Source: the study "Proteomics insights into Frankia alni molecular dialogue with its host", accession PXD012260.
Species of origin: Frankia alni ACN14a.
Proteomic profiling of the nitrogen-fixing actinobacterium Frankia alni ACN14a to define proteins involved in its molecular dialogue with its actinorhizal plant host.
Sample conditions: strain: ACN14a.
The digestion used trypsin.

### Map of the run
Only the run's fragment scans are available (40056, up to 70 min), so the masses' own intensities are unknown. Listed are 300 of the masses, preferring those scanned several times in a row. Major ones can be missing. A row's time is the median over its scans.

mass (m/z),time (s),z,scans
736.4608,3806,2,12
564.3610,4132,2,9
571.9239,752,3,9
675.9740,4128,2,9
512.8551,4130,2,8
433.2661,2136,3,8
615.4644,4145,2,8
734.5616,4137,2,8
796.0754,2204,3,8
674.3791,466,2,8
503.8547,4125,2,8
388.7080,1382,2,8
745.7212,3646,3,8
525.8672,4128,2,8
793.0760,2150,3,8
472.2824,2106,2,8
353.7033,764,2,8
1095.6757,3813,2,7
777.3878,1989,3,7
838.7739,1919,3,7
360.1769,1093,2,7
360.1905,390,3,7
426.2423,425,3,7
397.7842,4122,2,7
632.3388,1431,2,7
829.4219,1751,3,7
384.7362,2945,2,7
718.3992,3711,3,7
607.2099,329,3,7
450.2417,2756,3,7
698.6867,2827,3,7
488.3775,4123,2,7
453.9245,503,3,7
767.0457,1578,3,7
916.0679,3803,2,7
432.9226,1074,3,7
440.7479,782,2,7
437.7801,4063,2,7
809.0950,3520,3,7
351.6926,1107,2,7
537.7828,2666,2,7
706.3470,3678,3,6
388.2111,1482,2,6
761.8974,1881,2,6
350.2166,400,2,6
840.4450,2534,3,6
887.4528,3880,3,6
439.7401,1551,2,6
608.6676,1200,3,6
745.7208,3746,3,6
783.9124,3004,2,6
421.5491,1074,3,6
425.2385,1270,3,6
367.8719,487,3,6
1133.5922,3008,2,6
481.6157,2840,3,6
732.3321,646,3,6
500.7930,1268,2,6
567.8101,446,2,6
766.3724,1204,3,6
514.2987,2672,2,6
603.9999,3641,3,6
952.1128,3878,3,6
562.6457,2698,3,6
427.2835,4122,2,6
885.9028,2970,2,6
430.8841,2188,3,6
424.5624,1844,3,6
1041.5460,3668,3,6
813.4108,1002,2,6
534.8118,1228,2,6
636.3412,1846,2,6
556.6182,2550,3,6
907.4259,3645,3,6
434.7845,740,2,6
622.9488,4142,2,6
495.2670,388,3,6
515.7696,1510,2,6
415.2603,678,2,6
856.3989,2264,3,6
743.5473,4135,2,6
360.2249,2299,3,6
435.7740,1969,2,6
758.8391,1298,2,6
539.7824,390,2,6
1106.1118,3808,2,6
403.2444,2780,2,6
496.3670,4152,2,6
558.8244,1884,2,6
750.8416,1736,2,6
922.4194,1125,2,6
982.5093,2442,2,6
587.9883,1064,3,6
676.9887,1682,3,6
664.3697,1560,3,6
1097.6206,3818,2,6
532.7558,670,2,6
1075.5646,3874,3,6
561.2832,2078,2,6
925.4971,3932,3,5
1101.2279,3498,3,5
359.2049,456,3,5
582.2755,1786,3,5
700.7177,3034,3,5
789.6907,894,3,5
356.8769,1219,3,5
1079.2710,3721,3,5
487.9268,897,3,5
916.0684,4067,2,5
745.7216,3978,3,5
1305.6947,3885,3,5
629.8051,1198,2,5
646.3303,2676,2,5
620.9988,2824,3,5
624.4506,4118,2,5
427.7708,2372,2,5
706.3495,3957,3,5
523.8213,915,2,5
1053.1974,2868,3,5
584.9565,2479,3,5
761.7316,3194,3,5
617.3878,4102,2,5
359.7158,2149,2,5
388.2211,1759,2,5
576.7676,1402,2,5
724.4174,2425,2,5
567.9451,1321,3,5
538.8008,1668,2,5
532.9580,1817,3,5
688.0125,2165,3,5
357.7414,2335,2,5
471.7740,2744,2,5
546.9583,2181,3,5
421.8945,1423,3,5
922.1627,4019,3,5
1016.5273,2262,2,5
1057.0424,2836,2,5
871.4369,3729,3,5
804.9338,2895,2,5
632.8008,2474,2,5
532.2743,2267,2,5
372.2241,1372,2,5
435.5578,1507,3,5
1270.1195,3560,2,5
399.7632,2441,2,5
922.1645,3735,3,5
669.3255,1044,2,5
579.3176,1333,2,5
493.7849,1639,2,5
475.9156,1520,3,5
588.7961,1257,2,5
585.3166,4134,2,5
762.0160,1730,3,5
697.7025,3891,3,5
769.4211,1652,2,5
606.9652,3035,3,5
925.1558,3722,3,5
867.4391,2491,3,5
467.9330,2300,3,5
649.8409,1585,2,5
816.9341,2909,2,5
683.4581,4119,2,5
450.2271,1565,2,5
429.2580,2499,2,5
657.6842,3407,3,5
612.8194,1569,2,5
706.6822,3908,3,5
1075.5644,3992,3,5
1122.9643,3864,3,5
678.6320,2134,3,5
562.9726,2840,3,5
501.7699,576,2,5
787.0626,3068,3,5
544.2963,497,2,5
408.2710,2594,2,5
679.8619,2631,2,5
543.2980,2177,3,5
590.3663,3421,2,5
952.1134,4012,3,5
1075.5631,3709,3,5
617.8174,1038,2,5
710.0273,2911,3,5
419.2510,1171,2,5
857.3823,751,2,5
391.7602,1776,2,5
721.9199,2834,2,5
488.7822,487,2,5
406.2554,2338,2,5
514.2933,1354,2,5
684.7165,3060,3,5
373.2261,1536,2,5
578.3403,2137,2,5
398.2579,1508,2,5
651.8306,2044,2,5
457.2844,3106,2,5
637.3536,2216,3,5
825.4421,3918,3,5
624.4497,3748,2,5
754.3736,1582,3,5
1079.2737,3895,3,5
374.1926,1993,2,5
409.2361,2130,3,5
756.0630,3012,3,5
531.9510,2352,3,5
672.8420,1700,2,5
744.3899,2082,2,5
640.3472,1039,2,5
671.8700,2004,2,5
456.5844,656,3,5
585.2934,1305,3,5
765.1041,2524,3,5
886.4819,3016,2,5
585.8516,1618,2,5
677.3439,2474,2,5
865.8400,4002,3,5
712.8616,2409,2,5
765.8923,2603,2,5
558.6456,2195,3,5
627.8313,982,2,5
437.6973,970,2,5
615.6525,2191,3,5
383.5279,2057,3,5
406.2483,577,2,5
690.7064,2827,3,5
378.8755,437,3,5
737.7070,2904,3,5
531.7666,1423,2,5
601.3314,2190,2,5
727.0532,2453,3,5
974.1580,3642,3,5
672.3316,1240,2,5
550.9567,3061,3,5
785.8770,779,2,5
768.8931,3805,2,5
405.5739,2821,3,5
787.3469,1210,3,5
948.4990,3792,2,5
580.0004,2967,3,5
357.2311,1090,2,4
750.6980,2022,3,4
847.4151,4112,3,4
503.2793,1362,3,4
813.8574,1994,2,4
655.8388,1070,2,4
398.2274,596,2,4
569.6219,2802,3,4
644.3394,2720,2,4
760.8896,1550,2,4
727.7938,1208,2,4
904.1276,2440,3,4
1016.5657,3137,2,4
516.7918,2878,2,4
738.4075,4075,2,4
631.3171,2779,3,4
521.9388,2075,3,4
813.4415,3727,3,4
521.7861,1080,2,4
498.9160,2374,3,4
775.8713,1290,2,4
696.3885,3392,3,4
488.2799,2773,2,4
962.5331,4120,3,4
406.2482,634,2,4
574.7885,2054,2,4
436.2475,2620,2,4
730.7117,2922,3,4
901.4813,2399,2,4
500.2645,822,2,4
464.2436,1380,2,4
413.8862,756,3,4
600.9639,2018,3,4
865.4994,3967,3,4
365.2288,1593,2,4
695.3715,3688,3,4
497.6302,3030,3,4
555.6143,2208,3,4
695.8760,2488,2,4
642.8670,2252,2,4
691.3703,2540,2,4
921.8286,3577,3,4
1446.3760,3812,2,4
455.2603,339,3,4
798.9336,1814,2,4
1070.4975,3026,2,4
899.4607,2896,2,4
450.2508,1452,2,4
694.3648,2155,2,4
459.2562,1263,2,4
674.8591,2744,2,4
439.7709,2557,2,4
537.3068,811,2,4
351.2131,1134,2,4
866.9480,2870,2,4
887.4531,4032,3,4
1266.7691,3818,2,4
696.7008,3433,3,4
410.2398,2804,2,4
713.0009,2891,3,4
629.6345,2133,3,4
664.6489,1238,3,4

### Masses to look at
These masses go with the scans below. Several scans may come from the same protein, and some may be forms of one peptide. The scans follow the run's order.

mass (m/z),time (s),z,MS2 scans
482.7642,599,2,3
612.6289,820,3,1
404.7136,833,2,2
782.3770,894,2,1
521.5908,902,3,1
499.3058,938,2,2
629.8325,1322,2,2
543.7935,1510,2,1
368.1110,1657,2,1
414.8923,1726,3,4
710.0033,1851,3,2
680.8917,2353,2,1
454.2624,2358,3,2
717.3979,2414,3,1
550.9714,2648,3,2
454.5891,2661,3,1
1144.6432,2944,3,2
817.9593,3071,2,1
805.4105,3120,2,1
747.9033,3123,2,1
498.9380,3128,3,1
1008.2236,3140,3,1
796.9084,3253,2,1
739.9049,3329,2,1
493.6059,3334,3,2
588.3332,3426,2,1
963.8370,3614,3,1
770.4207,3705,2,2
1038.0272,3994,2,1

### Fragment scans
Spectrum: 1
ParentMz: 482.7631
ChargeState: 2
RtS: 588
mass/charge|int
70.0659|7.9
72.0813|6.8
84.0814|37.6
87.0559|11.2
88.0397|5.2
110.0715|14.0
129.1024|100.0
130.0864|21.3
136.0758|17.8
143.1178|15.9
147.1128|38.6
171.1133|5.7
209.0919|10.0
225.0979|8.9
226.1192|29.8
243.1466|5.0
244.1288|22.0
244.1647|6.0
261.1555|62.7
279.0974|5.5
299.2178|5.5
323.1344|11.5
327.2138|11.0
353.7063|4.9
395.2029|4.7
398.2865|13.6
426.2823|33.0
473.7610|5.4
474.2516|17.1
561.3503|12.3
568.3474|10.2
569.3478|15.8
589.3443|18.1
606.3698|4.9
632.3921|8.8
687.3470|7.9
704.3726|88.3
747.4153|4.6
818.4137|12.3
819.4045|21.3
Shortlist:
1) RAVVYDNK (prob. 99%)
Fragment ions:
m/z 72.0813: imm(V)
m/z 84.0814: imm(K-NH3)
m/z 87.0559: imm(N)
m/z 88.0397: imm(D)
m/z 129.1024: y1-H2O
m/z 130.0864: y1-NH3
m/z 136.0758: imm(Y)
m/z 143.1178: internal AV-CO
m/z 147.1128: y1
m/z 171.1133: internal AV
m/z 243.1466: y2-H2O
m/z 244.1288: y2-NH3
m/z 261.1555: y2
m/z 279.0974: internal YD
m/z 299.2178: a3
m/z 327.2138: b3
m/z 398.2865: a4
m/z 426.2823: b4
m/z 473.7610: parent-H2O++
m/z 474.2516: parent-NH3++
m/z 561.3503: a5
m/z 589.3443: b5
m/z 687.3470: b6-NH3
m/z 704.3726: b6
m/z 818.4137: b7

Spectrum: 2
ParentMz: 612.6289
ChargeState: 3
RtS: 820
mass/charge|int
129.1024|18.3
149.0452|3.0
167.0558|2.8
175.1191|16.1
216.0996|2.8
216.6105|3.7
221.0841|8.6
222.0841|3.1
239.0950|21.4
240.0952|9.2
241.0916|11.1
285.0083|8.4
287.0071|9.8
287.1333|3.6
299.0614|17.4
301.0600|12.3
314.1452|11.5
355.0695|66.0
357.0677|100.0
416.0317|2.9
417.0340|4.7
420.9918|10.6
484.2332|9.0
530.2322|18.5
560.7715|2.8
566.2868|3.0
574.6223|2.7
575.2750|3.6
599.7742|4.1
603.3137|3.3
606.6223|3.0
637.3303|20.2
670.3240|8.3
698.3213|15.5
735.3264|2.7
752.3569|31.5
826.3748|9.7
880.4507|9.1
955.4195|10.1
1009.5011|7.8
Shortlist:
1) DRSGGGPAQEKN(+0.98)AYVER isolated at M+1 (prob. 90%)
Fragment ions:
m/z 175.1191: y1
m/z 287.1333: y2-NH3
m/z 314.1452: b7++
m/z 530.2322: b6
m/z 560.7715: y9-NH3++
m/z 566.2868: y4
m/z 599.7742: b12++
m/z 606.6223: parent-NH3+++
m/z 637.3303: y5
m/z 670.3240: a8
m/z 698.3213: b8
m/z 735.3264: y6-NH3
m/z 752.3569: y6
m/z 826.3748: b9
m/z 880.4507: y7
m/z 955.4195: b10
m/z 1009.5011: y8

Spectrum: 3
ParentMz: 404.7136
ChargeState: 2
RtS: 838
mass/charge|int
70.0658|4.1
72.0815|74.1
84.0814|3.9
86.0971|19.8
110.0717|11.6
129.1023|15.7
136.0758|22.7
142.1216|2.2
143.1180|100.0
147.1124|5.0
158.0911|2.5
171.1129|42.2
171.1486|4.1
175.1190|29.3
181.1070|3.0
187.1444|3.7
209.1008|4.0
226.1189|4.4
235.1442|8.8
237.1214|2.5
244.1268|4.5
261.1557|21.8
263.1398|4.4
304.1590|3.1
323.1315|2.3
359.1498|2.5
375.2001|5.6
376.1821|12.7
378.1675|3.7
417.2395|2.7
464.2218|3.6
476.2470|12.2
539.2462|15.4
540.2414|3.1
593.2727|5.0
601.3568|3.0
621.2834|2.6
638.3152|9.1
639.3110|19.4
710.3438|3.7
Relative to scan 1, this peptide measures about 156.10 Da lighter. The peaks in common include that scan's y1 and y2. Moved by the same mass: scan 1's b3 to 171.1129 (b2 here).
Shortlist:
1) AVVYDNK (prob. 99%)
Fragment ions:
m/z 72.0815: imm(V)
m/z 84.0814: imm(K-NH3)
m/z 129.1023: y1-H2O
m/z 136.0758: imm(Y)
m/z 143.1180: a2
m/z 147.1124: y1
m/z 171.1129: b2
m/z 235.1442: internal VY-CO
m/z 244.1268: y2-NH3
m/z 261.1557: y2
m/z 263.1398: internal VY
m/z 376.1821: y3
m/z 378.1675: internal VYD
m/z 539.2462: y4
m/z 621.2834: y5-NH3
m/z 638.3152: y5

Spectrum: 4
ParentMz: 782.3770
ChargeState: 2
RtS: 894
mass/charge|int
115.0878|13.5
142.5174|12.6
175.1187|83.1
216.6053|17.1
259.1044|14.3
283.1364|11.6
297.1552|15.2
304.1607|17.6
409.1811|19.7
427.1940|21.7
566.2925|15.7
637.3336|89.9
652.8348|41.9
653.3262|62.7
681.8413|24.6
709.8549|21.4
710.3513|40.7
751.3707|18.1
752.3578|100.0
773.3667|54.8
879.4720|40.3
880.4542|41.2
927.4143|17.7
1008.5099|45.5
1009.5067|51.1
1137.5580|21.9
Shortlist:
1) SGGGPAQEKN(+0.98)AYVER (prob. 95%)
Fragment ions:
m/z 175.1187: y1
m/z 259.1044: b4
m/z 297.1552: internal PAQ
m/z 304.1607: y2
m/z 409.1811: b6-H2O
m/z 427.1940: b6
m/z 566.2925: y4
m/z 637.3336: y5
m/z 653.3262: y11++
m/z 681.8413: y12++
m/z 710.3513: y13++
m/z 752.3578: y6
m/z 773.3667: parent-H2O++
m/z 880.4542: y7
m/z 927.4143: b10
m/z 1009.5067: y8
m/z 1137.5580: y9

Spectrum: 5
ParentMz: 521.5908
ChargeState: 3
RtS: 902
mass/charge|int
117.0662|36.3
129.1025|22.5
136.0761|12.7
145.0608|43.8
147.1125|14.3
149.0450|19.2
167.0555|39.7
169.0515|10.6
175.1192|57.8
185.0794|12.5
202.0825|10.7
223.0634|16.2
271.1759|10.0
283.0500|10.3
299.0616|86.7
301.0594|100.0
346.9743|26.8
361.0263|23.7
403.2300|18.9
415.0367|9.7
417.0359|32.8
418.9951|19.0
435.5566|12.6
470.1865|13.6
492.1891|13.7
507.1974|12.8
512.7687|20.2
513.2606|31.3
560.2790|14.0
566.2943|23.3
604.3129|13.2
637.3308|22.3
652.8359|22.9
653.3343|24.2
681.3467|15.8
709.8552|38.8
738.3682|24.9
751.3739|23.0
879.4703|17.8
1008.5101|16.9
Relative to scan 4, the neutral mass is about 0.99 Da lighter. The peaks in common include scan 4's y1, y4 and y5. Shifted by that mass, divided by the ion's charge: that scan's y6 to 751.3739, y7 to 879.4703, y8 to 1008.5101, y11++ to 652.8359, y12++ to 681.3467.
Shortlist:
1) SGGGPAQEKNAYVER (prob. 99%)
Fragment ions:
m/z 117.0662: a2
m/z 136.0761: imm(Y)
m/z 145.0608: b2
m/z 175.1192: y1
m/z 202.0825: b3
m/z 403.2300: y3
m/z 560.2790: y9-NH3++
m/z 566.2943: y4
m/z 604.3129: y10++
m/z 637.3308: y5
m/z 652.8359: y11++
m/z 653.3343: y11++ isotope
m/z 681.3467: y12++
m/z 709.8552: y13++
m/z 738.3682: y14++
m/z 751.3739: y6
m/z 879.4703: y7
m/z 1008.5101: y8

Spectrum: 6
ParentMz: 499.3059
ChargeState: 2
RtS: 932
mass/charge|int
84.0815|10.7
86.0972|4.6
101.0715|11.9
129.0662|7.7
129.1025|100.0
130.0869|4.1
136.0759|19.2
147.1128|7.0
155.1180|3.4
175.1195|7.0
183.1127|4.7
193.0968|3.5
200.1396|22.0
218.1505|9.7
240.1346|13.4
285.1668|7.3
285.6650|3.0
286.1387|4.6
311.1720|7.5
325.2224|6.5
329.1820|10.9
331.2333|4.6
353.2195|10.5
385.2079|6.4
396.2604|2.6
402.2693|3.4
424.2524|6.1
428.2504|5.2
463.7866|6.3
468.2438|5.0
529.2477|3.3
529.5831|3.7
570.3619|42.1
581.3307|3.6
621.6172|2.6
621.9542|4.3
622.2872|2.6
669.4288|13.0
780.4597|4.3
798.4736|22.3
Shortlist:
1) AKEVPAAIAK (prob. 99%)
Fragment ions:
m/z 84.0815: imm(K-NH3)
m/z 86.0972: imm(L/I)
m/z 129.1025: y1-H2O
m/z 130.0869: y1-NH3
m/z 147.1128: y1
m/z 183.1127: b2-NH3
m/z 200.1396: b2
m/z 218.1505: y2
m/z 240.1346: internal PAA
m/z 311.1720: b3-H2O
m/z 329.1820: b3
m/z 331.2333: y3
m/z 353.2195: internal PAAI
m/z 402.2693: y4
m/z 424.2524: internal PAAIA
m/z 428.2504: b4
m/z 463.7866: y9++
m/z 570.3619: y6
m/z 669.4288: y7
m/z 780.4597: b8
m/z 798.4736: y8

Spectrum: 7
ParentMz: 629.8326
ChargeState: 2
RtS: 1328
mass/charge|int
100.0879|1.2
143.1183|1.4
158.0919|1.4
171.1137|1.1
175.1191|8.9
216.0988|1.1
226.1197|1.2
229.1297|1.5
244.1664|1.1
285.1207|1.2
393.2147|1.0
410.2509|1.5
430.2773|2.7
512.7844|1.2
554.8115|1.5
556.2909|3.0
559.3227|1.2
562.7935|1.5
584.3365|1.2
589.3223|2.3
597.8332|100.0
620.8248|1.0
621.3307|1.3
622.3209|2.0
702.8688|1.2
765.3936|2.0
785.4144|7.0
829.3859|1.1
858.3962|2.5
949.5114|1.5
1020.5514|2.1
Shortlist:
1) GLM(+15.99)RPEEIAAR (prob. 99%)
Fragment ions:
m/z 143.1183: a2
m/z 158.0919: y1-NH3
m/z 171.1137: b2
m/z 175.1191: y1
m/z 229.1297: y2-NH3
m/z 393.2147: y7++
m/z 410.2509: b4-CH4SO
m/z 430.2773: y4
m/z 559.3227: y5
m/z 597.8332: parent-CH4SO++
m/z 620.8248: parent-H2O++
m/z 621.3307: parent-H2O++ isotope
m/z 765.3936: b7-CH4SO
m/z 785.4144: y7
m/z 829.3859: b7
m/z 949.5114: b9-CH4SO
m/z 1020.5514: b10-CH4SO

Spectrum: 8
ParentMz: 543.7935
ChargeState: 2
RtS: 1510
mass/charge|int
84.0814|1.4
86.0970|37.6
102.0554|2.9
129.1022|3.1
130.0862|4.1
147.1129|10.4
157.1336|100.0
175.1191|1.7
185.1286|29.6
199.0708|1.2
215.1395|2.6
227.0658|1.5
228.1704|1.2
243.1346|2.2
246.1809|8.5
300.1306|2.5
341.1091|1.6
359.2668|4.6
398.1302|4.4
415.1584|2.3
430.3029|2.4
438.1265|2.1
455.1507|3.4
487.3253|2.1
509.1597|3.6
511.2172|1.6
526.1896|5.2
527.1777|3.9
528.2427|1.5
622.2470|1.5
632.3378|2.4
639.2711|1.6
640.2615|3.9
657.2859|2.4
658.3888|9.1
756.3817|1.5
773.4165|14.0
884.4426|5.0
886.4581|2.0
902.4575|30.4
Shortlist:
1) AIEDNGGAIVK (prob. 99%)
Fragment ions:
m/z 84.0814: imm(K-NH3)
m/z 86.0970: imm(L/I)
m/z 102.0554: imm(E)
m/z 129.1022: y1-H2O
m/z 130.0862: y1-NH3
m/z 147.1129: y1
m/z 157.1336: a2
m/z 185.1286: b2
m/z 215.1395: internal IE-CO
m/z 228.1704: y2-H2O
m/z 243.1346: internal IE
m/z 246.1809: y2
m/z 300.1306: internal NGGA
m/z 359.2668: y3
m/z 430.3029: y4
m/z 487.3253: y5
m/z 639.2711: b7-H2O
m/z 640.2615: b7-NH3
m/z 657.2859: b7
m/z 658.3888: y7
m/z 773.4165: y8
m/z 884.4426: y9-H2O
m/z 902.4575: y9

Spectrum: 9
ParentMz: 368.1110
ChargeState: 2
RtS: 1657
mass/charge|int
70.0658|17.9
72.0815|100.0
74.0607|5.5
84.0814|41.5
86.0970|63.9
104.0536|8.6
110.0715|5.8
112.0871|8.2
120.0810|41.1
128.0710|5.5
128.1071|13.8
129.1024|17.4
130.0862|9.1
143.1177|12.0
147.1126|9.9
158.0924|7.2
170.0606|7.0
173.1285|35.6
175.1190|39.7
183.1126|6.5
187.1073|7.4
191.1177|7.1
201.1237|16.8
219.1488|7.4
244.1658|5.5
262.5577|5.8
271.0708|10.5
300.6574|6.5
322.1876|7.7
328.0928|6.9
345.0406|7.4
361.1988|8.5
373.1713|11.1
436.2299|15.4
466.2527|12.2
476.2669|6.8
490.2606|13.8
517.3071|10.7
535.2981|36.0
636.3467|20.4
Shortlist: unidentified

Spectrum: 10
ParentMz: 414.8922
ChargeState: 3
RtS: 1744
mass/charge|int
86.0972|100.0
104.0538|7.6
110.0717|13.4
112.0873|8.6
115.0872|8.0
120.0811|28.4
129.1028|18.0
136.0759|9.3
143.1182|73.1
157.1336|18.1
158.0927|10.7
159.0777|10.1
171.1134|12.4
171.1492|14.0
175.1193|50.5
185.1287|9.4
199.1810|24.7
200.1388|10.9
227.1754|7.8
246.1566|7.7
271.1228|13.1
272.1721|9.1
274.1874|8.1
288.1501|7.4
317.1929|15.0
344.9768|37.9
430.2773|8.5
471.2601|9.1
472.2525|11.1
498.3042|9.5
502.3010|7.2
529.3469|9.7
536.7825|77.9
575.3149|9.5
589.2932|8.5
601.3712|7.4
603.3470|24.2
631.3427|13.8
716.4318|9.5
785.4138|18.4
Against scan 7, the neutral mass is about 16.00 Da lighter. Recurring here: that scan's b2, y1, y4 and y7.
Shortlist:
1) GLMRPEEIAAR (prob. 99%)
Fragment ions:
m/z 86.0972: imm(L/I)
m/z 104.0538: imm(M)
m/z 112.0873: imm(R-NH3)
m/z 143.1182: a2
m/z 157.1336: internal IA-CO
m/z 158.0927: y1-NH3
m/z 171.1134: b2
m/z 175.1193: y1
m/z 185.1287: internal IA
m/z 246.1566: y2
m/z 288.1501: internal MR
m/z 317.1929: y3
m/z 430.2773: y4
m/z 471.2601: y8++
m/z 536.7825: y9++
m/z 785.4138: y7

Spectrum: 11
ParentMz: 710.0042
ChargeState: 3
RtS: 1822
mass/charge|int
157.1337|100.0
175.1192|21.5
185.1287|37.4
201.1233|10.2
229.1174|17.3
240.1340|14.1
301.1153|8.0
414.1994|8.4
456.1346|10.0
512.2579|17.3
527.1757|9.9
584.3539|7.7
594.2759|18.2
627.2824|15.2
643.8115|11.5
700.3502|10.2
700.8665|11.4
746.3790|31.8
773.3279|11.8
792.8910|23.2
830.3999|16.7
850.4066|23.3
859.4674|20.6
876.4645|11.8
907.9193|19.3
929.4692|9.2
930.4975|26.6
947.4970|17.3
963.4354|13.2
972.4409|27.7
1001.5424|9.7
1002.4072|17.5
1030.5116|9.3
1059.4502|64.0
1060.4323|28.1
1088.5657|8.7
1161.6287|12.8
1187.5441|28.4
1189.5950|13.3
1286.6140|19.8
Shortlist:
1) AIEDN(+0.98)GGAIVKGPYDDAHER (prob. 99%)
Fragment ions:
m/z 157.1337: a2
m/z 175.1192: y1
m/z 185.1287: b2
m/z 301.1153: internal N(+0.98)GGA
m/z 512.2579: y4
m/z 594.2759: y10++
m/z 627.2824: y5
m/z 643.8115: y11++
m/z 700.3502: y12++
m/z 792.8910: y15++
m/z 850.4066: y16++
m/z 907.9193: y17++
m/z 963.4354: y18-H2O++
m/z 972.4409: y18++
m/z 1059.4502: y9
m/z 1187.5441: y10
m/z 1286.6140: y11

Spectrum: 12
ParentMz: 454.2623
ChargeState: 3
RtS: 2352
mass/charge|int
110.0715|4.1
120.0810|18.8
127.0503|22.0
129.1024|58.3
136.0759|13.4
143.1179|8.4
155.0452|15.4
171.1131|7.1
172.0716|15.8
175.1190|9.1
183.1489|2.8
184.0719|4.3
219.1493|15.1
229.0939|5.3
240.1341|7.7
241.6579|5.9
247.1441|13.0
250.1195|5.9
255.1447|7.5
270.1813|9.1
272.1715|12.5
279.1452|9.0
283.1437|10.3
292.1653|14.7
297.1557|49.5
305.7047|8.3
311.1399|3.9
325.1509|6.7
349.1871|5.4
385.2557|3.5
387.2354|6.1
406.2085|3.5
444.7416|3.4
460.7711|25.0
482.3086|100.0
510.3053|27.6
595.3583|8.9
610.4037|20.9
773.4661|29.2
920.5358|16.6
Shortlist:
1) GNGLVFYKPLPR (prob. 99%)
Fragment ions:
m/z 120.0810: imm(F)
m/z 136.0759: imm(Y)
m/z 143.1179: internal GL-CO
m/z 155.0452: b2-NH3
m/z 171.1131: internal GL
m/z 172.0716: b2
m/z 175.1190: y1
m/z 219.1493: internal VF-CO
m/z 229.0939: b3
m/z 241.6579: y4++
m/z 247.1441: internal VF
m/z 255.1447: y2-NH3
m/z 270.1813: internal GLV
m/z 272.1715: y2
m/z 283.1437: internal FY-CO
m/z 292.1653: internal YK
m/z 305.7047: y5++
m/z 311.1399: internal FY
m/z 325.1509: b4-NH3
m/z 385.2557: y3
m/z 387.2354: y6++
m/z 460.7711: y7++
m/z 482.3086: y4
m/z 510.3053: y8++
m/z 595.3583: y10++
m/z 610.4037: y5
m/z 773.4661: y6
m/z 920.5358: y7

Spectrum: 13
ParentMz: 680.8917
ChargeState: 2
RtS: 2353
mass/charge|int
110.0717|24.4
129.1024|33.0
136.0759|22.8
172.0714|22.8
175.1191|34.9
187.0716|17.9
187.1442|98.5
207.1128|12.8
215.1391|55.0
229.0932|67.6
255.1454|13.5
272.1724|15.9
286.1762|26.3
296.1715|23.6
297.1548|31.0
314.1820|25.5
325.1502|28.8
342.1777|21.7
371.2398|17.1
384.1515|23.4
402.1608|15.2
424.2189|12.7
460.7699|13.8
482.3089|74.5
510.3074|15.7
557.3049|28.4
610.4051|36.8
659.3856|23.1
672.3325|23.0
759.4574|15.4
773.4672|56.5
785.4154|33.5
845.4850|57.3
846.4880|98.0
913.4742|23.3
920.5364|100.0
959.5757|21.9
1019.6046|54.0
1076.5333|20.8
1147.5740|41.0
The same neutral mass as scan 12, at another charge and at about the same time. The peaks in common include scan 12's y1, y2, y4, y5, y6, y7, y7++ and y8++.
Shortlist:
1) GNGLVFYKPLPR (prob. 99%)
Fragment ions:
m/z 136.0759: imm(Y)
m/z 172.0714: b2
m/z 175.1191: y1
m/z 229.0932: b3
m/z 255.1454: y2-NH3
m/z 272.1724: y2
m/z 314.1820: a4
m/z 325.1502: b4-NH3
m/z 342.1777: b4
m/z 424.2189: b5-NH3
m/z 460.7699: y7++
m/z 482.3089: y4
m/z 510.3074: y8++
m/z 610.4051: y5
m/z 773.4672: y6
m/z 920.5364: y7
m/z 1019.6046: y8
Likely co-fragmented peptide: TIAYQLDGEPVR (2+, m/z 681.36): b2 215.1391, b3 286.1762, y3 371.2398, y5 557.3049, y6 672.3325, y7 785.4154, y8 913.4742, y9 1076.5333, y10 1147.5740

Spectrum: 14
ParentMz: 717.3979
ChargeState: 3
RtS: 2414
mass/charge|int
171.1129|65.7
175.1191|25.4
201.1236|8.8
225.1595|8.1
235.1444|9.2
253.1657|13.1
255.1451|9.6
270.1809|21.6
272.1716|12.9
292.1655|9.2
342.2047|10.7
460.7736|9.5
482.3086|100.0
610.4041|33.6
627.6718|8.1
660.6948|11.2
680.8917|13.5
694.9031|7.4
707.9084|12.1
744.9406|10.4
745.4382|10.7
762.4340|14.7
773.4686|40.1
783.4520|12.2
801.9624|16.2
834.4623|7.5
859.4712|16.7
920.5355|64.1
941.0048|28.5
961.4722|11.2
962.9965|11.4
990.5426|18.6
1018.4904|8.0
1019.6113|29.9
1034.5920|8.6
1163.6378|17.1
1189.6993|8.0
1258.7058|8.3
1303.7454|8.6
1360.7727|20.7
Relative to scan 13, the neutral mass is about 789.40 Da heavier. Recurring here: scan 13's y1, y2, y4, y5, y6, y7, y7++ and y8. Shifted by that mass: scan 13's b2 to 961.4722 (b9 here), b3 to 1018.4904 (b10 here).
Shortlist:
1) AVVYDNKGNGLVFYKPLPR (prob. 99%)
Fragment ions:
m/z 171.1129: b2
m/z 175.1191: y1
m/z 255.1451: y2-NH3
m/z 270.1809: b3
m/z 272.1716: y2
m/z 292.1655: internal YK
m/z 460.7736: y7++
m/z 482.3086: y4
m/z 610.4041: y5
m/z 627.6718: y16+++
m/z 660.6948: y17+++
m/z 680.8917: y12++
m/z 744.9406: y13++
m/z 745.4382: y13++ isotope
m/z 773.4686: y6
m/z 801.9624: y14++
m/z 859.4712: y15++
m/z 920.5355: y7
m/z 941.0048: y16++
m/z 961.4722: b9
m/z 990.5426: y17++
m/z 1018.4904: b10
m/z 1019.6113: y8
m/z 1189.6993: y10
m/z 1303.7454: y11
m/z 1360.7727: y12

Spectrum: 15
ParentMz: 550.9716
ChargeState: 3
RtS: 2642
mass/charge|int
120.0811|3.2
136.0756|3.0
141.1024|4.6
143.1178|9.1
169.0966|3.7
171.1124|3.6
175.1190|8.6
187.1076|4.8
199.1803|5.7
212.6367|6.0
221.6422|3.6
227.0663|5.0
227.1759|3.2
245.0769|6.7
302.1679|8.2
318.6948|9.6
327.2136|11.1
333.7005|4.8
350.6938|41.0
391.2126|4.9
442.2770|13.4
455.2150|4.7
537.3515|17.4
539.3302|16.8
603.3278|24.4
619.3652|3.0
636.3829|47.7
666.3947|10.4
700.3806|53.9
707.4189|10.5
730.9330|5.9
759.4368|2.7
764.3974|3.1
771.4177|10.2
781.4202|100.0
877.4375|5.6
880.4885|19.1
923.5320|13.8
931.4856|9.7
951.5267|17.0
Shortlist:
1) RGLPLEDVAPPAM(+15.99)LR (prob. 99%)
Fragment ions:
m/z 141.1024: internal AP-CO
m/z 143.1178: internal GL-CO
m/z 169.0966: internal AP
m/z 171.1124: internal GL
m/z 175.1190: y1
m/z 212.6367: b4++
m/z 227.0663: internal ED-H2O
m/z 245.0769: internal ED
m/z 302.1679: y5++
m/z 318.6948: y6-CH4SO++
m/z 327.2136: b3
m/z 333.7005: b6++
m/z 350.6938: y6++
m/z 391.2126: b7++
m/z 442.2770: y4-CH4SO
m/z 455.2150: internal PLED
m/z 537.3515: b5
m/z 539.3302: y5-CH4SO
m/z 603.3278: y5
m/z 636.3829: y6-CH4SO
m/z 666.3947: b6
m/z 700.3806: y6
m/z 707.4189: y7-CH4SO
m/z 764.3974: b7-NH3
m/z 771.4177: y7
m/z 781.4202: b7
m/z 880.4885: b8
m/z 923.5320: a9
m/z 951.5267: b9

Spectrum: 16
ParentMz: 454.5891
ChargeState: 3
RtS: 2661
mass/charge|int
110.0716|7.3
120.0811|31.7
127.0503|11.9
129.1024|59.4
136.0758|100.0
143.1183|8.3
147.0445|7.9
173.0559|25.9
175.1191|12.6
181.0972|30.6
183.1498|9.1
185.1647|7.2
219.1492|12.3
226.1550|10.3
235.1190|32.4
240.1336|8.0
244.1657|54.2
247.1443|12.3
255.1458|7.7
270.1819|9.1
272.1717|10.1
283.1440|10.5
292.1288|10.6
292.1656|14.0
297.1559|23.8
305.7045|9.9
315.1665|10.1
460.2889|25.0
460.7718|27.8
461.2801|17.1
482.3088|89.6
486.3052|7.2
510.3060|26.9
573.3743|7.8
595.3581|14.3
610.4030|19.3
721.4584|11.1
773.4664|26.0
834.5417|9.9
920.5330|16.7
Compared with scan 13, this peptide measures about 0.98 Da heavier. The peaks in common include that scan's y1, y2, y4, y5, y6, y7, y7++ and y8++.
Shortlist:
1) GN(+0.98)GLVFYKPLPR (prob. 98%)
Fragment ions:
m/z 120.0811: imm(F)
m/z 136.0758: imm(Y)
m/z 173.0559: b2
m/z 175.1191: y1
m/z 219.1492: internal VF-CO
m/z 226.1550: internal KP
m/z 247.1443: internal VF
m/z 255.1458: y2-NH3
m/z 270.1819: internal GLV
m/z 272.1717: y2
m/z 292.1656: internal YK
m/z 305.7045: y5++
m/z 460.7718: y7++
m/z 482.3088: y4
m/z 510.3060: y8++
m/z 595.3581: y10++
m/z 610.4030: y5
m/z 773.4664: y6
m/z 920.5330: y7

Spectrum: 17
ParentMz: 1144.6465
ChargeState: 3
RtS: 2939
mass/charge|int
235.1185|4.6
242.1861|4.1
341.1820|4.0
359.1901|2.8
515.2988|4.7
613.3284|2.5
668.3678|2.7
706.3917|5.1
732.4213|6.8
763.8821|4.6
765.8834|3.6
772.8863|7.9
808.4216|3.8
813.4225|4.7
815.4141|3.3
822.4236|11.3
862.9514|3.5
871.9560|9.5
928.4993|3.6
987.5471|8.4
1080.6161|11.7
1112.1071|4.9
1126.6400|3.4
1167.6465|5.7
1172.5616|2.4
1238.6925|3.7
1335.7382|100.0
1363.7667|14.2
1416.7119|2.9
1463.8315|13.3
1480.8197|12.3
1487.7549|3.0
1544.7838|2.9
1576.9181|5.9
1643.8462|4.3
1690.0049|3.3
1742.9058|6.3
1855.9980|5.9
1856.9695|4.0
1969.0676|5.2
Shortlist:
1) IGSTIPHPVQGEEAAGVVLLKPASPGTGVIAGGPVR (prob. 90%)
Fragment ions:
m/z 235.1185: internal PH
m/z 242.1861: internal LK
m/z 341.1820: b4-H2O
m/z 359.1901: b4
m/z 668.3678: y15++
m/z 706.3917: b7
m/z 732.4213: y16++
m/z 763.8821: b16-H2O++
m/z 772.8863: b16++
m/z 813.4225: b17-H2O++
m/z 822.4236: b17++
m/z 862.9514: b18-H2O++
m/z 871.9560: b18++
m/z 928.4993: b19++
m/z 1080.6161: y12
m/z 1167.6465: y13
m/z 1238.6925: y14
m/z 1335.7382: y15
m/z 1363.7667: y29++
m/z 1416.7119: b14
m/z 1463.8315: y16
m/z 1480.8197: y31++
m/z 1487.7549: b15
m/z 1544.7838: b16
m/z 1576.9181: y17
m/z 1643.8462: b17
m/z 1690.0049: y18
m/z 1742.9058: b18
m/z 1855.9980: b19
m/z 1969.0676: b20

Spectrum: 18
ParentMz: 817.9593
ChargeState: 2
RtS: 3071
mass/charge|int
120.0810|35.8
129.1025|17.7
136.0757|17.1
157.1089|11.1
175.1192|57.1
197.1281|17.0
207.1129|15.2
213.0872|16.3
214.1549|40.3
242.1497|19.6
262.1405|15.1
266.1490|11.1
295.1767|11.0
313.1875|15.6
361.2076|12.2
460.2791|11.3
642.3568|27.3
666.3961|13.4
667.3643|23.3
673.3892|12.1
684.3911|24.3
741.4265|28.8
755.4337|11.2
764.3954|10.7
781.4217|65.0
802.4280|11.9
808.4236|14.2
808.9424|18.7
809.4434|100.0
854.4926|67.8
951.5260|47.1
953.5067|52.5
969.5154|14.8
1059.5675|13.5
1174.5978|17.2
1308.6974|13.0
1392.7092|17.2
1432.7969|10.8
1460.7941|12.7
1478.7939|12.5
Against scan 15, this peptide measures about 15.99 Da lighter. The peaks in common include that scan's b6, b7, b9 and y1. Moved by the same mass: that scan's y6 to 684.3911.
Shortlist:
1) RGLPLEDVAPPAMLR (prob. 99%)
Fragment ions:
m/z 157.1089: y1-H2O
m/z 175.1192: y1
m/z 266.1490: internal APP
m/z 666.3961: b6
m/z 667.3643: y6-NH3
m/z 684.3911: y6
m/z 764.3954: b7-NH3
m/z 781.4217: b7
m/z 809.4434: parent-NH3++
m/z 854.4926: y8
m/z 951.5260: b9
m/z 969.5154: y9
m/z 1308.6974: y12
m/z 1432.7969: a14
m/z 1460.7941: b14
m/z 1478.7939: y14

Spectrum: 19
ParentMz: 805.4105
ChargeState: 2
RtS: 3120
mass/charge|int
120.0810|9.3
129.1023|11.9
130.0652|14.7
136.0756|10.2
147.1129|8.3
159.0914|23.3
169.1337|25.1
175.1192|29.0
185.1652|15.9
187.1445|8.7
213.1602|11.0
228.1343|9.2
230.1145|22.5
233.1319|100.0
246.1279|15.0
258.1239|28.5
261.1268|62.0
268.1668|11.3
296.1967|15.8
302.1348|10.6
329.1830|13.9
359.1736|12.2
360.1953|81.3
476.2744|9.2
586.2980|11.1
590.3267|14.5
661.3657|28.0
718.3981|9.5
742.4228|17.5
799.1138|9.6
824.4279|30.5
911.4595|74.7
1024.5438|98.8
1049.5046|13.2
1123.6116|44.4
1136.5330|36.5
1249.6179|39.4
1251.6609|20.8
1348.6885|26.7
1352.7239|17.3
Shortlist:
1) M(+15.99)IVLSTDDLEESIK isolated at M+1 (prob. 99%)
Fragment ions:
m/z 129.1023: y1-H2O
m/z 147.1129: y1
m/z 233.1319: a2
m/z 261.1268: b2
m/z 296.1967: b3-CH4SO
m/z 360.1953: b3
m/z 476.2744: y4
m/z 661.3657: b6
m/z 718.3981: y6
m/z 1049.5046: y9
m/z 1136.5330: y10
m/z 1249.6179: y11
m/z 1348.6885: y12

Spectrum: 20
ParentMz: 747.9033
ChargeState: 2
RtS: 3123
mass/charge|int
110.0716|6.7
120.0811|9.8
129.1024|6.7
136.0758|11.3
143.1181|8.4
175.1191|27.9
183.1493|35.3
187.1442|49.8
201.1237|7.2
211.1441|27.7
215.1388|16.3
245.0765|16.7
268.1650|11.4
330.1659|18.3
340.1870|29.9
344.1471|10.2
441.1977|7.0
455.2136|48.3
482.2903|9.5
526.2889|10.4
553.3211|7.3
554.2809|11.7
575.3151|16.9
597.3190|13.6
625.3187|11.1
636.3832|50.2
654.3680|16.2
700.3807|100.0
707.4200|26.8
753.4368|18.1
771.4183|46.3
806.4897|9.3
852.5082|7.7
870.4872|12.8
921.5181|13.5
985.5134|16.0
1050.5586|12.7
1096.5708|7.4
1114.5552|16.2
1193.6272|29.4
Against scan 15, this peptide measures about 156.10 Da lighter. Shared peaks include scan 15's y1, y6 and y7. Shifted by that mass: scan 15's b7 to 625.3187 (b6 here).
Shortlist:
1) GLPLEDVAPPAM(+15.99)LR (prob. 99%)
Fragment ions:
m/z 143.1181: a2
m/z 175.1191: y1
m/z 268.1650: b3
m/z 340.1870: internal PLE
m/z 344.1471: internal EDV
m/z 455.2136: internal PLED
m/z 554.2809: internal PLEDV
m/z 625.3187: b6
m/z 636.3832: y6-CH4SO
m/z 700.3807: y6
m/z 707.4200: y7-CH4SO
m/z 771.4183: y7
m/z 806.4897: y8-CH4SO
m/z 870.4872: y8
m/z 921.5181: y9-CH4SO
m/z 985.5134: y9
m/z 1050.5586: y10-CH4SO
m/z 1114.5552: y10

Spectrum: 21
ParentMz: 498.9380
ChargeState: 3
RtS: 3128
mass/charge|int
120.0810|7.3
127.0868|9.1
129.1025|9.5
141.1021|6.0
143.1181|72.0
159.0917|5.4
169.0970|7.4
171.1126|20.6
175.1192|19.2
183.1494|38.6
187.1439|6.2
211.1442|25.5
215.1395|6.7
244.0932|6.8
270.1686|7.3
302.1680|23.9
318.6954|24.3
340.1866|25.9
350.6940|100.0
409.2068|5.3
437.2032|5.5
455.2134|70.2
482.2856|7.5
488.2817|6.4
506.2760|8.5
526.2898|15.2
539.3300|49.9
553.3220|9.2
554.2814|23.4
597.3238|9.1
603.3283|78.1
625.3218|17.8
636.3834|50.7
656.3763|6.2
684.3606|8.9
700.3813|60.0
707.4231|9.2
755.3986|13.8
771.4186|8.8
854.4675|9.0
The same neutral mass as scan 20, in a different charge state and at about the same time. The peaks in common include scan 20's b6, y1, y6 and y7.
Shortlist:
1) GLPLEDVAPPAM(+15.99)LR (prob. 99%)
Fragment ions:
m/z 141.1021: internal AP-CO
m/z 143.1181: a2
m/z 169.0970: internal AP
m/z 171.1126: b2
m/z 175.1192: y1
m/z 183.1494: internal LP-CO
m/z 211.1442: internal LP
m/z 270.1686: y5-CH4SO++
m/z 302.1680: y5++
m/z 318.6954: y6-CH4SO++
m/z 340.1866: internal PLE
m/z 350.6940: y6++
m/z 455.2134: internal PLED
m/z 506.2760: y4
m/z 539.3300: y5-CH4SO
m/z 554.2814: internal PLEDV
m/z 597.3238: a6
m/z 603.3283: y5
m/z 625.3218: b6
m/z 636.3834: y6-CH4SO
m/z 700.3813: y6
m/z 707.4231: y7-CH4SO
m/z 771.4186: y7
Likely co-fragmented peptide: VWDAGLVAMAGIHR (3+, m/z 499.27): y4 482.2856, y5 553.3220, y6 684.3606, y7 755.3986, y8 854.4675

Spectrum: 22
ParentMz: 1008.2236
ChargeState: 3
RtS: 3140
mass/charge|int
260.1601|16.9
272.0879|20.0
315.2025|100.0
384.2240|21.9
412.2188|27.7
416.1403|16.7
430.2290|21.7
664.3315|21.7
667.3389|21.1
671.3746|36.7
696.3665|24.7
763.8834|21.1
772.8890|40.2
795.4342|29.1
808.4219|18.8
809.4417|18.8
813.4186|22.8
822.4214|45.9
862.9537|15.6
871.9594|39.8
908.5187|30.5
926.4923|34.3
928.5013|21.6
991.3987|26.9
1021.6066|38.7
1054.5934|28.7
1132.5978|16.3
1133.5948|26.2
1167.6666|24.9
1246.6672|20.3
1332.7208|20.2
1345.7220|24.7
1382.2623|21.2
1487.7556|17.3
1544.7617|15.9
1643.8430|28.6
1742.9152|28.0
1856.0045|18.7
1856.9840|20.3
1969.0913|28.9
Compared with scan 17, this peptide measures about 409.27 Da lighter. The peaks in common include scan 17's b16++, b17, b17++, b18, b18++, b19, b19++ and b20. Moved by the same mass: that scan's y17 to 1167.6666 (y13 here).
Shortlist:
1) IGSTIPHPVQGEEAAGVVLLKPASPGTGVIAG (prob. 90%)
Fragment ions:
m/z 260.1601: y3
m/z 384.2240: internal KPAS
m/z 412.2188: internal PGTGV
m/z 664.3315: b13-H2O++
m/z 671.3746: y8
m/z 763.8834: b16-H2O++
m/z 772.8890: b16++
m/z 813.4186: b17-H2O++
m/z 822.4214: b17++
m/z 862.9537: b18-H2O++
m/z 871.9594: b18++
m/z 926.4923: y11
m/z 928.5013: b19++
m/z 1054.5934: y12
m/z 1167.6666: y13
m/z 1332.7208: b28++
m/z 1382.2623: b29++
m/z 1487.7556: b15
m/z 1544.7617: b16
m/z 1643.8430: b17
m/z 1742.9152: b18
m/z 1856.0045: b19
m/z 1969.0913: b20

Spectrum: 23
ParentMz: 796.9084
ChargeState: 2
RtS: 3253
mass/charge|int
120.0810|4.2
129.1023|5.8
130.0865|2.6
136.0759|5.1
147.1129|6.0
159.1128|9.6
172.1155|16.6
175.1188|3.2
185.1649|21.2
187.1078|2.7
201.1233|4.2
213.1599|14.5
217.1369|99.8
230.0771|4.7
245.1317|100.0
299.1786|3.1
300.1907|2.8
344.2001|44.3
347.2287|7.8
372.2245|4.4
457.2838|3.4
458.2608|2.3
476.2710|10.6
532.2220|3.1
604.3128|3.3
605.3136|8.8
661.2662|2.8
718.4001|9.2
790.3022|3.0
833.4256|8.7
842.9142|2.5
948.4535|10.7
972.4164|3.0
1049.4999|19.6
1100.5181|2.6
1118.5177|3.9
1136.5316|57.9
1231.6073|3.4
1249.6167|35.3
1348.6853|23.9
Shortlist:
1) MIVLSTDDLEESIK (prob. 99%)
Fragment ions:
m/z 129.1023: y1-H2O
m/z 130.0865: y1-NH3
m/z 147.1129: y1
m/z 185.1649: internal IV-CO
m/z 201.1233: internal LS
m/z 213.1599: internal IV
m/z 217.1369: a2
m/z 245.1317: b2
m/z 300.1907: internal VLS
m/z 344.2001: b3
m/z 347.2287: y3
m/z 457.2838: b4
m/z 458.2608: y4-H2O
m/z 476.2710: y4
m/z 605.3136: y5
m/z 718.4001: y6
m/z 833.4256: y7
m/z 948.4535: y8
m/z 1049.4999: y9
m/z 1118.5177: y10-H2O
m/z 1136.5316: y10
m/z 1231.6073: y11-H2O
m/z 1249.6167: y11
m/z 1348.6853: y12

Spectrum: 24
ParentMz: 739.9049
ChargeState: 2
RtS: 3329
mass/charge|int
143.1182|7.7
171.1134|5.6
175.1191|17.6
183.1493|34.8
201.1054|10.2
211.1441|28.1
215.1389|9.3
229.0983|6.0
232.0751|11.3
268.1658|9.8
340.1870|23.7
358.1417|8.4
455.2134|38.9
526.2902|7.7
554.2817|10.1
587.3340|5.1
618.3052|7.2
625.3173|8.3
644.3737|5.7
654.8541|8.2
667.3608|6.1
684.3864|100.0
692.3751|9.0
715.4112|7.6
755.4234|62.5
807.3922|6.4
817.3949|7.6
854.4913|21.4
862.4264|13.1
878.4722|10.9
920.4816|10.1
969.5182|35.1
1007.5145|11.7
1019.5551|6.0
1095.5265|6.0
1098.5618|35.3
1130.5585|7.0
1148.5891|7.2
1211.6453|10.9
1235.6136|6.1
Compared with scan 20, this peptide measures about 16.00 Da lighter. Shared peaks include scan 20's b3, b6 and y1. Moved by the same mass: that scan's y6 to 684.3864, y7 to 755.4234, y8 to 854.4913, y9 to 969.5182, y10 to 1098.5618.
Shortlist:
1) GLPLEDVAPPAMLR (prob. 99%)
Fragment ions:
m/z 143.1182: a2
m/z 171.1134: b2
m/z 175.1191: y1
m/z 183.1493: internal LP-CO
m/z 211.1441: internal LP
m/z 268.1658: b3
m/z 340.1870: internal PLE
m/z 455.2134: internal PLED
m/z 554.2817: internal PLEDV
m/z 587.3340: y5
m/z 625.3173: b6
m/z 654.8541: y12++
m/z 667.3608: y6-NH3
m/z 684.3864: y6
m/z 755.4234: y7
m/z 854.4913: y8
m/z 969.5182: y9
m/z 1098.5618: y10
m/z 1211.6453: y11

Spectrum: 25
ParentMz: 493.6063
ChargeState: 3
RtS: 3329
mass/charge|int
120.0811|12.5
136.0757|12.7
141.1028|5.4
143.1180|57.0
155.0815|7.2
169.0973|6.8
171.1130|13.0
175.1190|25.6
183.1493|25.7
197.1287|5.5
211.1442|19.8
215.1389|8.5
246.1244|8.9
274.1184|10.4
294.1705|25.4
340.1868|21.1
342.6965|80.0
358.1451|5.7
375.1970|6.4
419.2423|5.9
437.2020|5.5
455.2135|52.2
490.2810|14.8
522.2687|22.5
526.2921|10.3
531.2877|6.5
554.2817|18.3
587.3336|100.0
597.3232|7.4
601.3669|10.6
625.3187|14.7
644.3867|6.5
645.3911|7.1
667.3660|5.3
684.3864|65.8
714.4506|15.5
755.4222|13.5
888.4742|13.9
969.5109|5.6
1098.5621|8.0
The same neutral mass as scan 24, in a different charge state and at about the same time. The peaks in common include that scan's b2, b6, y1, y5, y6, y7, y9 and y10.
Shortlist:
1) GLPLEDVAPPAMLR (prob. 99%)
Fragment ions:
m/z 141.1028: internal AP-CO
m/z 143.1180: a2
m/z 169.0973: internal AP
m/z 171.1130: b2
m/z 175.1190: y1
m/z 183.1493: internal LP-CO
m/z 211.1442: internal LP
m/z 294.1705: y5++
m/z 340.1868: internal PLE
m/z 342.6965: y6++
m/z 419.2423: y3
m/z 455.2135: internal PLED
m/z 490.2810: y4
m/z 554.2817: internal PLEDV
m/z 587.3336: y5
m/z 597.3232: y11-H2O++
m/z 625.3187: b6
m/z 667.3660: y6-NH3
m/z 684.3864: y6
m/z 755.4222: y7
m/z 969.5109: y9
m/z 1098.5621: y10

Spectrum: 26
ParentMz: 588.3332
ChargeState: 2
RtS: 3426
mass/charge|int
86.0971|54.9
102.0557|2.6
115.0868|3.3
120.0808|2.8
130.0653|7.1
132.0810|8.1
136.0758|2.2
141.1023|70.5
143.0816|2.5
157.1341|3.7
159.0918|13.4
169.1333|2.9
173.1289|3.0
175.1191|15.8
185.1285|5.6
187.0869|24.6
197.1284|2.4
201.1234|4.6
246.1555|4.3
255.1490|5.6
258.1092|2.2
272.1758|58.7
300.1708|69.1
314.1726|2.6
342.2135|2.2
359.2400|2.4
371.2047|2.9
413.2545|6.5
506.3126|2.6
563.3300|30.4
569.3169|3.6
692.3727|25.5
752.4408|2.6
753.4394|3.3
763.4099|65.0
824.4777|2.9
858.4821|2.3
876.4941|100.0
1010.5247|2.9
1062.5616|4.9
Shortlist:
1) LWLAEGFLAR (prob. 99%)
Fragment ions:
m/z 86.0971: imm(L/I)
m/z 102.0557: imm(E)
m/z 120.0808: imm(F)
m/z 157.1341: internal LA-CO
m/z 159.0918: imm(W)
m/z 175.1191: y1
m/z 185.1285: internal LA
m/z 246.1555: y2
m/z 258.1092: internal AEG
m/z 272.1758: a2
m/z 300.1708: b2
m/z 314.1726: internal LAE
m/z 342.2135: y3-NH3
m/z 359.2400: y3
m/z 371.2047: internal WLA
m/z 413.2545: b3
m/z 506.3126: y4
m/z 563.3300: y5
m/z 692.3727: y6
m/z 763.4099: y7
m/z 858.4821: y8-H2O
m/z 876.4941: y8

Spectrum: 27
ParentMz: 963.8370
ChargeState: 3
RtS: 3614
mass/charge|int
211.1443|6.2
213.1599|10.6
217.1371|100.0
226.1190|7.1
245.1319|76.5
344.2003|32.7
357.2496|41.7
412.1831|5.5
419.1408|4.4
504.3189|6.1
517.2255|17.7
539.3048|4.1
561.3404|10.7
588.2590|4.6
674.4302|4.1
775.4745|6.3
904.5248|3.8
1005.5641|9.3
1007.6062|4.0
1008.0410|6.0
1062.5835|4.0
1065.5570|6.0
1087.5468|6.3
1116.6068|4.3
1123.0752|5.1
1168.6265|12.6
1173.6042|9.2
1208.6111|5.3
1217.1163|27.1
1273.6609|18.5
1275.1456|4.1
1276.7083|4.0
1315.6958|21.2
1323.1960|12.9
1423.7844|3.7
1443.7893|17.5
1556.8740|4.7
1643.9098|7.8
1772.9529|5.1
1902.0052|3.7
Relative to scan 23, this peptide measures about 1296.69 Da heavier. The peaks in common include scan 23's b2 and b3. Moved by the same mass: scan 23's y1 to 1443.7893 (y12 here), y3 to 1643.9098 (y14 here), y4 to 1772.9529 (y15 here), y5 to 1902.0052 (y16 here).
Shortlist:
1) MIVLSTDDLEESIKFYTETLGFPLK (prob. 99%)
Fragment ions:
m/z 211.1443: internal PL
m/z 213.1599: internal IV
m/z 217.1371: a2
m/z 245.1319: b2
m/z 344.2003: b3
m/z 357.2496: y3
m/z 419.1408: internal STDD
m/z 504.3189: y4
m/z 561.3404: y5
m/z 674.4302: y6
m/z 775.4745: y7
m/z 904.5248: y8
m/z 1005.5641: y9
m/z 1008.0410: y17++
m/z 1065.5570: y18++
m/z 1123.0752: y19++
m/z 1168.6265: y10
m/z 1173.6042: y20++
m/z 1208.6111: y21-NH3++
m/z 1217.1163: y21++
m/z 1273.6609: y22++
m/z 1315.6958: y11
m/z 1323.1960: y23++
m/z 1443.7893: y12
m/z 1556.8740: y13
m/z 1643.9098: y14
m/z 1772.9529: y15
m/z 1902.0052: y16

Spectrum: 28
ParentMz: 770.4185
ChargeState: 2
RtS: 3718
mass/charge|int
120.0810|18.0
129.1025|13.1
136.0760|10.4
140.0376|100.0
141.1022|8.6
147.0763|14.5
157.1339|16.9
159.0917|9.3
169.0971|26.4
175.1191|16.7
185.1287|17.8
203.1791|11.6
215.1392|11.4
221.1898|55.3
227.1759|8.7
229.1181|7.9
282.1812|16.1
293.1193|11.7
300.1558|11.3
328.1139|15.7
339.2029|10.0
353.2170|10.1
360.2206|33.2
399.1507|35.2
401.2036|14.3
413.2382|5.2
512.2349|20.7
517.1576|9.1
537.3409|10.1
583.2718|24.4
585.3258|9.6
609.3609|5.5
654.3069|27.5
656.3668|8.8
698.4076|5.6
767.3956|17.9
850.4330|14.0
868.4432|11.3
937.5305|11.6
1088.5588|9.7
Shortlist:
1) DDPALAALTLADLLAG (prob. 99%)
Fragment ions:
m/z 147.0763: y2
m/z 282.1812: internal PAL
m/z 300.1558: internal LAD
m/z 328.1139: b3
m/z 353.2170: internal PALA
m/z 399.1507: b4
m/z 401.2036: internal TLAD
m/z 413.2382: internal LADL
m/z 512.2349: b5
m/z 537.3409: internal PALAAL
m/z 583.2718: b6
m/z 654.3069: b7
m/z 767.3956: b8
m/z 850.4330: b9-H2O
m/z 868.4432: b9

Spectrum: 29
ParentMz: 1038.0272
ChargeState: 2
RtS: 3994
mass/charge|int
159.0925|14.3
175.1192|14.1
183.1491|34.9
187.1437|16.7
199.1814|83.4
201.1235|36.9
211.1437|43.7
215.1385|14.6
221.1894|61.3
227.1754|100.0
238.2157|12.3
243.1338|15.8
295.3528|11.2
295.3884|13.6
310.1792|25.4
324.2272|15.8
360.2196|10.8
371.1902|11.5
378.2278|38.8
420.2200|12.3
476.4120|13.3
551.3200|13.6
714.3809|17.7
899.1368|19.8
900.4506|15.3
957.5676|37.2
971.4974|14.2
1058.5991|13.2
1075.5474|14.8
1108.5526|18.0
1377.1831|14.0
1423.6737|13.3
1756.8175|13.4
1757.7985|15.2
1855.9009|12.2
Shortlist: unassigned

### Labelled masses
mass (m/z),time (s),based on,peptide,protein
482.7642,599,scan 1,RAVVYDNK,VOC domain-containing protein (Q0RI50)
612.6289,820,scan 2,DRSGGGPAQEKN(+0.98)AYVER isolated at M+1,rpsE
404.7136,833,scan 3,AVVYDNK,VOC domain-containing protein (Q0RI50)
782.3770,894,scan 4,SGGGPAQEKN(+0.98)AYVER,rpsE
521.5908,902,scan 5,SGGGPAQEKNAYVER,rpsE
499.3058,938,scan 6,AKEVPAAIAK,rpsE
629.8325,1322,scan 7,GLM(+15.99)RPEEIAAR,rpsE
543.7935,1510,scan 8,AIEDNGGAIVK,VOC domain-containing protein (Q0RI50)
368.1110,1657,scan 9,unknown,-
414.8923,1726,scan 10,GLMRPEEIAAR,rpsE
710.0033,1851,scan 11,AIEDN(+0.98)GGAIVKGPYDDAHER,VOC domain-containing protein (Q0RI50)
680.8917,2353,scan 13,GNGLVFYKPLPR,VOC domain-containing protein (Q0RI50)
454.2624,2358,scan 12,GNGLVFYKPLPR,VOC domain-containing protein (Q0RI50)
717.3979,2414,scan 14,AVVYDNKGNGLVFYKPLPR,VOC domain-containing protein (Q0RI50)
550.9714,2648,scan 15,RGLPLEDVAPPAM(+15.99)LR,rpsE
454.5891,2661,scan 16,GN(+0.98)GLVFYKPLPR,VOC domain-containing protein (Q0RI50)
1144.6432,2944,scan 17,IGSTIPHPVQGEEAAGVVLLKPASPGTGVIAGGPVR,rpsE
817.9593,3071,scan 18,RGLPLEDVAPPAMLR,rpsE
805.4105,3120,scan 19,M(+15.99)IVLSTDDLEESIK isolated at M+1,VOC domain-containing protein (Q0RI50)
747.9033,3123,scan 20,GLPLEDVAPPAM(+15.99)LR,rpsE
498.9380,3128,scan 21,GLPLEDVAPPAM(+15.99)LR,rpsE
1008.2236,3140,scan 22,IGSTIPHPVQGEEAAGVVLLKPASPGTGVIAG,rpsE
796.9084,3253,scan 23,MIVLSTDDLEESIK,VOC domain-containing protein (Q0RI50)
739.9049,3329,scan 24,GLPLEDVAPPAMLR,rpsE
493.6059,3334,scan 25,GLPLEDVAPPAMLR,rpsE
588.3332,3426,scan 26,LWLAEGFLAR,Uncharacterized protein (Q0RQ36)
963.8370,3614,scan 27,MIVLSTDDLEESIKFYTETLGFPLK,VOC domain-containing protein (Q0RI50)
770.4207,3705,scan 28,DDPALAALTLADLLAG,Uncharacterized protein (Q0RQ36)
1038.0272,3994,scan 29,unknown,-

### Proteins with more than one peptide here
- Scans 1, 3, 8, 11, 12, 13, 14, 16, 19, 23 and 27: 8 peptides of VOC domain-containing protein (FRAAL4180, Q0RI50). These scans cover residues 21-45 and 91-130 of its 130 residues.
- Scans 2, 4, 5, 6, 7, 10, 15, 17, 18, 20, 21, 22, 24 and 25: 8 peptides of Small ribosomal subunit protein uS5 (rpsE, Q0RRQ4). These scans cover residues 21-37, 76-85, 100-135 and 169-194 of its 202 residues.
- Scans 26 and 28: 2 peptides of Uncharacterized protein (FRAAL1687, Q0RQ36). These scans cover residues 42-51 and 340-355 of its 355 residues.